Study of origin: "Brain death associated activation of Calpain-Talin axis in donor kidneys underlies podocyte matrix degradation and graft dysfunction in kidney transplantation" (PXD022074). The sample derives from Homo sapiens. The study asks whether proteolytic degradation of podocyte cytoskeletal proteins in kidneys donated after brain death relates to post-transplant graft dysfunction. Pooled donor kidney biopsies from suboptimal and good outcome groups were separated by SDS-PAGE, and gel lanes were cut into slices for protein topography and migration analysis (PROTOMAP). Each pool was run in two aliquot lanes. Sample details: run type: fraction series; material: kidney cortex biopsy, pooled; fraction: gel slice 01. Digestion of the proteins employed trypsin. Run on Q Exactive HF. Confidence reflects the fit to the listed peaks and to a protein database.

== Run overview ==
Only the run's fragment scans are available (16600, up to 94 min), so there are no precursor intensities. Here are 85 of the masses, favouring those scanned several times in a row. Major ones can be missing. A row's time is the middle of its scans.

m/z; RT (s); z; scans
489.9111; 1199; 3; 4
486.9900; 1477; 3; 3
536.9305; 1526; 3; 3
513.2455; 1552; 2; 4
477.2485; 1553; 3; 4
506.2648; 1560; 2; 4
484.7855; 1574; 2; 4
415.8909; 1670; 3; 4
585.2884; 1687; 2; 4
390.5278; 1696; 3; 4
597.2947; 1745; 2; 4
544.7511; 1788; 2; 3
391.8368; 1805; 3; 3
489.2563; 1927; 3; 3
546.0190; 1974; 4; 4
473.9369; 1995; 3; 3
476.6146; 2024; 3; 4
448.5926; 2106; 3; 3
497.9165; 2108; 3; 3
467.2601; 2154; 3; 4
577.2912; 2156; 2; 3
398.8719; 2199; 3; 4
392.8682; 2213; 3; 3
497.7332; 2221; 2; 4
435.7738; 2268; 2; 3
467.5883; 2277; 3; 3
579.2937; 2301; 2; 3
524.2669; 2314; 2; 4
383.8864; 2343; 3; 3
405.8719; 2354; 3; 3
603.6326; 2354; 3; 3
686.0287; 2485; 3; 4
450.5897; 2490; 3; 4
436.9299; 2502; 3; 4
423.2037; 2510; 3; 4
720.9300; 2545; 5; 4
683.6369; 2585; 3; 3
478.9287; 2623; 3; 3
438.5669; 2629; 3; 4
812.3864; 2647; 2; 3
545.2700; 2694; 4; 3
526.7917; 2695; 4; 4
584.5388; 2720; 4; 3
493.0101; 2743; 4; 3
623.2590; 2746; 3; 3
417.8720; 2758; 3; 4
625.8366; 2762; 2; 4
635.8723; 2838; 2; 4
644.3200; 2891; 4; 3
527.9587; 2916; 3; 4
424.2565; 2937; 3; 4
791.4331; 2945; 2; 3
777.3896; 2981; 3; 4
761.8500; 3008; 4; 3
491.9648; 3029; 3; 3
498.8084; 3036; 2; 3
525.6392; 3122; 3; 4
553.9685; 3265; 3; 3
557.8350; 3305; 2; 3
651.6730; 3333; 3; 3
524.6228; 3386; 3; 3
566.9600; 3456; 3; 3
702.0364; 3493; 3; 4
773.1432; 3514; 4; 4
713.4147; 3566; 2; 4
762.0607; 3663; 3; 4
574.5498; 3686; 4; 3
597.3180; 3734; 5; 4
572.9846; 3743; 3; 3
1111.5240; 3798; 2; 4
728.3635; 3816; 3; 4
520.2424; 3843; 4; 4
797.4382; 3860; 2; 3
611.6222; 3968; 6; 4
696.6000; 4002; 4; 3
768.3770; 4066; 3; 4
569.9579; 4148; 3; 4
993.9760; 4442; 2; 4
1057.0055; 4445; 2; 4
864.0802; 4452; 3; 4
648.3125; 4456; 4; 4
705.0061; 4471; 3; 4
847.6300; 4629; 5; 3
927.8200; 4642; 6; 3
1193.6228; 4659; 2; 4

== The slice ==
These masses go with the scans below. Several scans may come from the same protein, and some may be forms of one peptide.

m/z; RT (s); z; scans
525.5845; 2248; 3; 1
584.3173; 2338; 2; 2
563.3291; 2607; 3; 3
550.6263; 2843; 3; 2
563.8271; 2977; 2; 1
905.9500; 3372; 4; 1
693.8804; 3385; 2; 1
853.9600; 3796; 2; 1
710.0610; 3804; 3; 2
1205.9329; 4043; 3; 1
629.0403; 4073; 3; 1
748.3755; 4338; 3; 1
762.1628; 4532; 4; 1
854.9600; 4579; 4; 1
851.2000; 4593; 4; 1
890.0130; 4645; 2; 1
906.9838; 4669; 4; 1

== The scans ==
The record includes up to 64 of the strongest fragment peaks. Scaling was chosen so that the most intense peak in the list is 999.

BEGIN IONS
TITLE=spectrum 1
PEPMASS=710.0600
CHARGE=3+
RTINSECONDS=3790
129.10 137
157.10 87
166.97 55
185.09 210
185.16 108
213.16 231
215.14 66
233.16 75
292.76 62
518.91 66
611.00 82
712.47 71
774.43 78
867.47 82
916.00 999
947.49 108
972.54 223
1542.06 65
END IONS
First choice: SPLPWQHRLEGDTLIIPR
Certainty: highly likely
Protein: Basement membrane-specific heparan sulfate proteoglycan core protein (HSPG2, P98160)
What each peak is:
  157.10 a2
  185.09 b2
  215.14 int. TL
  611.00 y15^3+
  712.47 y6
  774.43 y13^2+
  867.47 y14^2+
  916.00 y15^2+
  972.54 y16^2+

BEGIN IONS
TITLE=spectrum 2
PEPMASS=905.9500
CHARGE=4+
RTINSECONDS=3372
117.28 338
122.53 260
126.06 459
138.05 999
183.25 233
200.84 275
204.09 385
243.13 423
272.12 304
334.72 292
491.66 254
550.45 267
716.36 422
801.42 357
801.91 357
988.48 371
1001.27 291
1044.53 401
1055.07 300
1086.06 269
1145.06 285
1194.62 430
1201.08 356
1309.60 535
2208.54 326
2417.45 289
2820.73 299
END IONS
First choice: IESSSPSVTEGQTLDLNC(cam)VVAGSAHAQVTWYRR isolated at M+2
Certainty: about even
Close rivals: IESSSPSVTEGQTLDLN(deam)C(cam)VVAGSAHAQVTWYRR isolated at M+1 - less likely
Protein: Basement membrane-specific heparan sulfate proteoglycan core protein (HSPG2, P98160), if the peptide is right
What each peak is for the first candidate:
  243.13 b2
  716.36 y12^2+
  801.42 y14^2+
  1044.53 y18^2+

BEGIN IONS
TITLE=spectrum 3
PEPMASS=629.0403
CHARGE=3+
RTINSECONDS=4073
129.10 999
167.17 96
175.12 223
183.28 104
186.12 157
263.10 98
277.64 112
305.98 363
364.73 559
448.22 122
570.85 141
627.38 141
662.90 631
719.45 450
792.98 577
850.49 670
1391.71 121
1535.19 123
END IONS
First choice: GKDFLALALLDGRVQLR
Certainty: almost certain
Protein: Agrin (AGRN, O00468)
What each peak is:
  175.12 y1
  186.12 b2
  263.10 int. DF
  364.73 y6^2+
  448.22 b4
  570.85 y10^2+
  627.38 y11^2+
  662.90 y12^2+
  719.45 y13^2+
  792.98 y14^2+
  850.49 y15^2+

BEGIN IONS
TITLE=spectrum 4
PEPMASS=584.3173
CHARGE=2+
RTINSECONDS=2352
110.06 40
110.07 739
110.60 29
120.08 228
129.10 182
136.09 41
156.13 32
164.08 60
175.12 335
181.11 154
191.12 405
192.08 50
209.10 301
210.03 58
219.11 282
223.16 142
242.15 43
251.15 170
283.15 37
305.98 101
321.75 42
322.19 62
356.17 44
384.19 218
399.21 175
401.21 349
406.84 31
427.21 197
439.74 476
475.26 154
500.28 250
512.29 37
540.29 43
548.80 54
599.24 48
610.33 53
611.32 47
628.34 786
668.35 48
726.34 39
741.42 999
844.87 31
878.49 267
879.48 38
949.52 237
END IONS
First choice: AFAHLQVPER
Certainty: almost certain
Protein: Basement membrane-specific heparan sulfate proteoglycan core protein (HSPG2, P98160)
What each peak is:
  110.07 Imm-H
  120.08 Imm-F
  175.12 y1
  181.11 int. AH-CO
  191.12 a2
  209.10 int. AH
  219.11 b2
  223.16 int. HL-CO
  242.15 int. LQ
  251.15 int. HL
  322.19 int. AHL
  356.17 int. FAH
  384.19 y3-NH3
  399.21 a4
  401.21 y3
  427.21 b4
  439.74 y7^2+
  475.26 y8^2+
  500.28 y4
  540.29 b5
  548.80 y9^2+
  610.33 y5-H2O
  611.32 y5-NH3
  628.34 y5
  668.35 b6
  741.42 y6
  878.49 y7
  949.52 y8

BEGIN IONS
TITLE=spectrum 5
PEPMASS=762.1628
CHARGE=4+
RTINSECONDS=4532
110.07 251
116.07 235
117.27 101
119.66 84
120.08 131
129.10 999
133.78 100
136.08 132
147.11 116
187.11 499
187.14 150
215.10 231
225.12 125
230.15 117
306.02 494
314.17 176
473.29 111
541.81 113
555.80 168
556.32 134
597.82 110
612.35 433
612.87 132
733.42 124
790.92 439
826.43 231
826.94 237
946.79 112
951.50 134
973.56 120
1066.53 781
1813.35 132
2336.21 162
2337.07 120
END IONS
First choice: DVVVGRHPLHLLEDAVTKPELRPC(cam)PTP
Certainty: highly likely
Protein: Agrin (AGRN, O00468)
What each peak is:
  110.07 Imm-H
  116.07 y1
  187.11 a2
  215.10 b2
  230.15 int. TK
  314.17 b3
  555.80 b10^2+
  597.82 y10^2+
  612.35 b11^2+
  733.42 b13^2+
  790.92 b14^2+
  826.43 b15^2+
  973.56 b9
  1066.53 y9

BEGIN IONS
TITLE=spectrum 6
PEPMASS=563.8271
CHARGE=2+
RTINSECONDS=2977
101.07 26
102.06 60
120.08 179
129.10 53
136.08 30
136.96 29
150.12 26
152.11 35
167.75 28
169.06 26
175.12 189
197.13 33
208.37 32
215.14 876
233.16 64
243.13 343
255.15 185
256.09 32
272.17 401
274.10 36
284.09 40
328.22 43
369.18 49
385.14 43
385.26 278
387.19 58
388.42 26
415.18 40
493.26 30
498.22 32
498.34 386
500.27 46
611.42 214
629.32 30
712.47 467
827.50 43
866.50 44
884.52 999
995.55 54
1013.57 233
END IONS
First choice: LEGDTLIIPR
Certainty: almost certain
Protein: Basement membrane-specific heparan sulfate proteoglycan core protein (HSPG2, P98160)
What each peak is:
  102.06 Imm-E
  175.12 y1
  215.14 a2
  243.13 b2
  255.15 y2-NH3
  256.09 int. GDT-H2O
  272.17 y2
  274.10 int. GDT
  328.22 int. TLI
  385.26 y3
  387.19 a4
  415.18 b4
  498.22 b5-H2O
  498.34 y4
  611.42 y5
  629.32 b6
  712.47 y6
  827.50 y7
  866.50 y8-H2O
  884.52 y8
  995.55 y9-H2O
  1013.57 y9

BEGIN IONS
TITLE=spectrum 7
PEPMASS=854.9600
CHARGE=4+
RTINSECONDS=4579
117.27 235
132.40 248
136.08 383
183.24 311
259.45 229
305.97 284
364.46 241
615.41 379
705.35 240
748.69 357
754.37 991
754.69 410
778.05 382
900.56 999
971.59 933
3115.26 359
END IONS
First choice: EQAWQRPDGQPATREHLLM(ox)ALAGIDTLLIR isolated at M+1
Certainty: less likely
Close rivals: EQAWQRP(ox)DGQPATREHLLMALAGIDTLLIR isolated at M+1 - less likely; EQAWQRPDGQP(ox)ATREHLLMALAGIDTLLIR isolated at M+1 - less likely
Protein: Basement membrane-specific heparan sulfate proteoglycan core protein (HSPG2, P98160), if the peptide is right
What each peak is for the first candidate:
  615.41 y5
  705.35 b18^3+
  754.37 b19^3+
  778.05 b20^3+
  900.56 y8
  971.59 y9

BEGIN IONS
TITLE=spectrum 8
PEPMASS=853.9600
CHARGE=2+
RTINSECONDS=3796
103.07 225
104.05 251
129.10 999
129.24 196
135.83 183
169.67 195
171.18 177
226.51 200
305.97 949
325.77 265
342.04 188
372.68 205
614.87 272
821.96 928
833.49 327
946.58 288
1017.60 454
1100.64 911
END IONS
First choice: DLGEKM(ox)ALEVVFLAR
Certainty: about even
Protein: Agrin (AGRN, O00468), if the peptide is right
What each peak is:
  104.05 Imm-M
  821.96 precursor-CH4SO^2+
  833.49 y7
  946.58 y8
  1017.60 y9
  1100.64 y10-CH4SO

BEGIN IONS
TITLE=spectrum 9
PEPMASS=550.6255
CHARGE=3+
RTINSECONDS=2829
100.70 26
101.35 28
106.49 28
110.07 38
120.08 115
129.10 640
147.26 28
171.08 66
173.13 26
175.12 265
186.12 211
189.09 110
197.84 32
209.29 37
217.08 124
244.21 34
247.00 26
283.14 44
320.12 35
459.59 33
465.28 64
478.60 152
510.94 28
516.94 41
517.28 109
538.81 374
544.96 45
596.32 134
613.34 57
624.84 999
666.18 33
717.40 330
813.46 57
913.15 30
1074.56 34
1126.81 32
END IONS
First choice: TDGKGDFVSLALRDR
Certainty: highly likely
Protein: Agrin (AGRN, O00468)
What each peak is:
  120.08 Imm-F
  175.12 y1
  186.12 int. GK
  189.09 a2
  217.08 b2
  320.12 int. GDF
  459.59 y12^3+
  465.28 y8^2+
  478.60 y13^3+
  516.94 y14^3+
  538.81 y9^2+
  596.32 y10^2+
  613.34 y5-NH3
  624.84 y11^2+
  717.40 y13^2+
  813.46 y7-NH3

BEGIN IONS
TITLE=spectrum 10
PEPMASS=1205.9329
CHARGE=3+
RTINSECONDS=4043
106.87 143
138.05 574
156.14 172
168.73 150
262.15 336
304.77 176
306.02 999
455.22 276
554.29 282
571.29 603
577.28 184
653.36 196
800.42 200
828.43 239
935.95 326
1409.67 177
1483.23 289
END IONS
First choice: VPAGSAAVFPC(cam)IASGYPTPDISWSKLDGSLPPDSR
Certainty: about even
Protein: Basement membrane-specific heparan sulfate proteoglycan core protein (HSPG2, P98160), if the peptide is right
What each peak is:
  262.15 y2
  455.22 int. PAGSAA
  554.29 b7
  571.29 y5
  653.36 b8
  800.42 b9
  828.43 y8

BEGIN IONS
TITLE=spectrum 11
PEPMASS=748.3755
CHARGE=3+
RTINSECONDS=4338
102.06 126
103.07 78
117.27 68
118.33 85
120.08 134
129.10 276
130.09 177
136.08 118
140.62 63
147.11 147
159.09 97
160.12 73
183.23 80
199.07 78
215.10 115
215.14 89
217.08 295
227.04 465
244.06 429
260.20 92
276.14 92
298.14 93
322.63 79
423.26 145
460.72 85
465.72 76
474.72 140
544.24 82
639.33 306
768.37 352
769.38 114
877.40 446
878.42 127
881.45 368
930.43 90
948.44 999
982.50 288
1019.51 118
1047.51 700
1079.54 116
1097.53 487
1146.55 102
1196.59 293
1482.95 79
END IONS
First choice: EFREVSEAVVDTLESEYLK
Certainty: almost certain
Protein: Basement membrane-specific heparan sulfate proteoglycan core protein (HSPG2, P98160)
What each peak is:
  102.06 a1
  120.08 Imm-F
  129.10 y1-H2O
  130.09 y1-NH3
  136.08 Imm-Y
  147.11 y1
  199.07 int. SE-H2O
  215.10 int. VD
  215.14 int. TL
  217.08 int. SE
  260.20 y2
  423.26 y3
  465.72 b8-H2O^2+
  474.72 b8^2+
  544.24 b4-H2O
  639.33 y5
  768.37 y6
  877.40 b7
  881.45 y7
  930.43 b8-H2O
  948.44 b8
  982.50 y8
  1019.51 a9
  1047.51 b9
  1097.53 y9
  1196.59 y10

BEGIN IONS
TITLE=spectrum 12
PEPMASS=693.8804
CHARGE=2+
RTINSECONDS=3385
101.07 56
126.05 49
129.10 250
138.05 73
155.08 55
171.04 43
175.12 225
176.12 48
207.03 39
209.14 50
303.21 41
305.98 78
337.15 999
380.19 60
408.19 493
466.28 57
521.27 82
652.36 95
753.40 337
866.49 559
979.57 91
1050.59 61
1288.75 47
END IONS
First choice: (pyro)-QPQAIITWYKR
Certainty: almost certain
Protein: Basement membrane-specific heparan sulfate proteoglycan core protein (HSPG2, P98160)
What each peak is:
  101.07 Imm-Q
  175.12 y1
  303.21 y2
  337.15 b3
  380.19 a4
  408.19 b4
  466.28 y3
  521.27 b5
  652.36 y4
  753.40 y5
  866.49 y6
  979.57 y7

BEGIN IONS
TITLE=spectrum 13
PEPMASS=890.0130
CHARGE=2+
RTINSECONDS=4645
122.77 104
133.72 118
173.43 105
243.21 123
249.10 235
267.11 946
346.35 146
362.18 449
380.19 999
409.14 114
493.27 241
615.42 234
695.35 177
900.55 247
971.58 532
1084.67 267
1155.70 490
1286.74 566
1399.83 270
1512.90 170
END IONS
First choice: EHLLMALAGIDTLLIR
Certainty: almost certain
Protein: Basement membrane-specific heparan sulfate proteoglycan core protein (HSPG2, P98160)
What each peak is:
  249.10 b2-H2O
  267.11 b2
  362.18 b3-H2O
  380.19 b3
  493.27 b4
  615.42 y5
  695.35 b6
  900.55 y8
  971.58 y9
  1084.67 y10
  1155.70 y11
  1286.74 y12
  1399.83 y13
  1512.90 y14

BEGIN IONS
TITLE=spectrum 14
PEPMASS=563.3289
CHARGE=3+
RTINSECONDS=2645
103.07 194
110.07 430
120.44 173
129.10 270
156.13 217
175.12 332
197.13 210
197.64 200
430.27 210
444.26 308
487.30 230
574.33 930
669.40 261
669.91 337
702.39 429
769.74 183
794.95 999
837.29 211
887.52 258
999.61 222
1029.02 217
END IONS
First choice: VGGHLRPGIVQSGGVVR
Certainty: almost certain
Protein: Basement membrane-specific heparan sulfate proteoglycan core protein (HSPG2, P98160)
What each peak is:
  110.07 Imm-H
  129.10 a2
  175.12 y1
  430.27 y4
  444.26 b9^2+
  487.30 y5
  574.33 y6
  669.40 y13^2+
  669.91 y13^2+ M+1
  702.39 y7
  794.95 y16^2+
  887.52 b9

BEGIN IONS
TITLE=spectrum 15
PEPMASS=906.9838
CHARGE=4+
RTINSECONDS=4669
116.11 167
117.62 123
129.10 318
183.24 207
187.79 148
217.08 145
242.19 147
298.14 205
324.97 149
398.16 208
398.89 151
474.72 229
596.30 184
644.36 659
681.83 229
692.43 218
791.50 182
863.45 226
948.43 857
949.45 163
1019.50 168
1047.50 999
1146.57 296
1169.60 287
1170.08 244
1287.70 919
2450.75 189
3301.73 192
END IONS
Against scan 11, the neutral mass is about 1381.80 Da heavier. Recurring here: scan 11's b8, b8^2+ and b9.
First choice: EFREVSEAVVDTLESEYLKIPGDQVVSVVFIK
Certainty: about even
Protein: Basement membrane-specific heparan sulfate proteoglycan core protein (HSPG2, P98160), if the peptide is right
What each peak is:
  129.10 y1-H2O
  217.08 int. SE
  242.19 y2-H2O
  398.16 int. PGDQ
  474.72 b8^2+
  644.36 y12^2+
  681.83 b12^2+
  692.43 y6
  791.50 y7
  948.43 b8
  1047.50 b9
  1146.57 b10
  1169.60 b20^2+
  1287.70 y12

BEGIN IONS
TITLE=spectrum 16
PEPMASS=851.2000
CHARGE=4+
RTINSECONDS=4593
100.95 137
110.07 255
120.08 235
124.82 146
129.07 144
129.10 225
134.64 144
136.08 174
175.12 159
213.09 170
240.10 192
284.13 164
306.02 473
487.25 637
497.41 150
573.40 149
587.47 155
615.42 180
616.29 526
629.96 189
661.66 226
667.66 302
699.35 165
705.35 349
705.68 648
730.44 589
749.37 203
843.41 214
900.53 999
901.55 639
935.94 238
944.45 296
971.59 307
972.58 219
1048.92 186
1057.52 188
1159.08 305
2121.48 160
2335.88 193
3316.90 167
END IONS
First choice: EQAWQRPDGQPATREHLLMALAGIDTLLIR isolated at M+2
Certainty: about even
Protein: Basement membrane-specific heparan sulfate proteoglycan core protein (HSPG2, P98160), if the peptide is right
What each peak is:
  110.07 Imm-H
  175.12 y1
  240.10 b2-H2O
  615.42 y5
  629.96 b16^3+
  667.66 b17^3+
  705.35 b18^3+
  705.68 b18^3+ M+1
  730.44 y6
  935.94 b16-NH3^2+
  944.45 b16^2+
  971.59 y9
  1057.52 b18^2+

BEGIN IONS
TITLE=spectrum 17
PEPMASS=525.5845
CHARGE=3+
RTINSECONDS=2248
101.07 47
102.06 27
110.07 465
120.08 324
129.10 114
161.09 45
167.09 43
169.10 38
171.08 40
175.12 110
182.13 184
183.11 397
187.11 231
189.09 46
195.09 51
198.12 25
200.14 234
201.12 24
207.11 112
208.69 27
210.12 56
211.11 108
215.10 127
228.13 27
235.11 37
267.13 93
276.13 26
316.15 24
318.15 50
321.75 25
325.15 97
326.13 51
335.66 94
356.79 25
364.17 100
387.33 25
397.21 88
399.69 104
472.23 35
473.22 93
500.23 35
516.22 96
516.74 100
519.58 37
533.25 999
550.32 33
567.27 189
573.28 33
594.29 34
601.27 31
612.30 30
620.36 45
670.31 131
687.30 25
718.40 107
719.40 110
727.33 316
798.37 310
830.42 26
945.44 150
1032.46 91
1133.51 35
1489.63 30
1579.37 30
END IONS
First choice: QVDVTSFAGHPC(cam)TR
Certainty: almost certain
Protein: Agrin (AGRN, O00468)
What each peak is:
  101.07 a1
  110.07 Imm-H
  120.08 Imm-F
  161.09 int. TS-CO
  167.09 int. GH-CO
  171.08 int. TS-H2O
  175.12 y1
  183.11 int. VT-H2O
  187.11 int. VD-CO
  189.09 int. TS
  195.09 int. GH
  200.14 a2
  201.12 int. VT
  207.11 int. SF-CO
  210.12 b2-H2O
  211.11 b2-NH3
  215.10 int. VD
  228.13 b2
  235.11 int. SF
  267.13 y4^2+
  276.13 int. FAG
  316.15 int. DVT
  325.15 b3-H2O
  326.13 b3-NH3
  335.66 y5^2+
  364.17 y6^2+
  399.69 y7^2+
  473.22 y8^2+
  516.22 y4-NH3
  516.74 y9^2+
  519.58 precursor-H2O^3+
  533.25 y4
  567.27 y10^2+
  612.30 b6-H2O
  670.31 y5
  727.33 y6
  798.37 y7
  945.44 y8
  1032.46 y9
  1133.51 y10

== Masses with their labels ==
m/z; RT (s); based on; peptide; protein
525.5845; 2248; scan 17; QVDVTSFAGHPC(cam)TR; AGRN
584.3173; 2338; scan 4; AFAHLQVPER; HSPG2
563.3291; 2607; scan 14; VGGHLRPGIVQSGGVVR; HSPG2
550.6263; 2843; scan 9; TDGKGDFVSLALRDR; AGRN
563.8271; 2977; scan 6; LEGDTLIIPR; HSPG2
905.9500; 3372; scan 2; IESSSPSVTEGQTLDLNC(cam)VVAGSAHAQVTWYRR isolated at M+2 (uncertain); HSPG2, if the peptide is right
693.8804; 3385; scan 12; (pyro)-QPQAIITWYKR; HSPG2
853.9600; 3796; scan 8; DLGEKM(ox)ALEVVFLAR (uncertain); AGRN, if the peptide is right
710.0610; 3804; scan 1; SPLPWQHRLEGDTLIIPR; HSPG2
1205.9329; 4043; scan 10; VPAGSAAVFPC(cam)IASGYPTPDISWSKLDGSLPPDSR (uncertain); HSPG2, if the peptide is right
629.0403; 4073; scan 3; GKDFLALALLDGRVQLR; AGRN
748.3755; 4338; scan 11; EFREVSEAVVDTLESEYLK; HSPG2
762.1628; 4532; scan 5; DVVVGRHPLHLLEDAVTKPELRPC(cam)PTP; AGRN
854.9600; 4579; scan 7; EQAWQRPDGQPATREHLLM(ox)ALAGIDTLLIR isolated at M+1 (only a guess); HSPG2, if the peptide is right
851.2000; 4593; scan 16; EQAWQRPDGQPATREHLLMALAGIDTLLIR isolated at M+2 (uncertain); HSPG2, if the peptide is right
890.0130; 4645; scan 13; EHLLMALAGIDTLLIR; HSPG2
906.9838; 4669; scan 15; EFREVSEAVVDTLESEYLKIPGDQVVSVVFIK (uncertain); HSPG2, if the peptide is right

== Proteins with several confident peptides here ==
- Scans 1, 4, 6, 11, 12, 13 and 14: 7 peptides of Basement membrane-specific heparan sulfate proteoglycan core protein (HSPG2, P98160). These scans cover residues 107-125, 1075-1090, 2656-2666, 3250-3267, 3525-3541 and 3652-3661 of its 4391 residues. Scans 2, 7, 10, 15 and 16 may belong here too.
- Scans 3, 5, 9 and 17: 4 peptides of Agrin (AGRN, O00468). These scans cover residues 1417-1433, 1684-1698, 1811-1824 and 2042-2068 of its 2068 residues. Scan 8 may belong here too.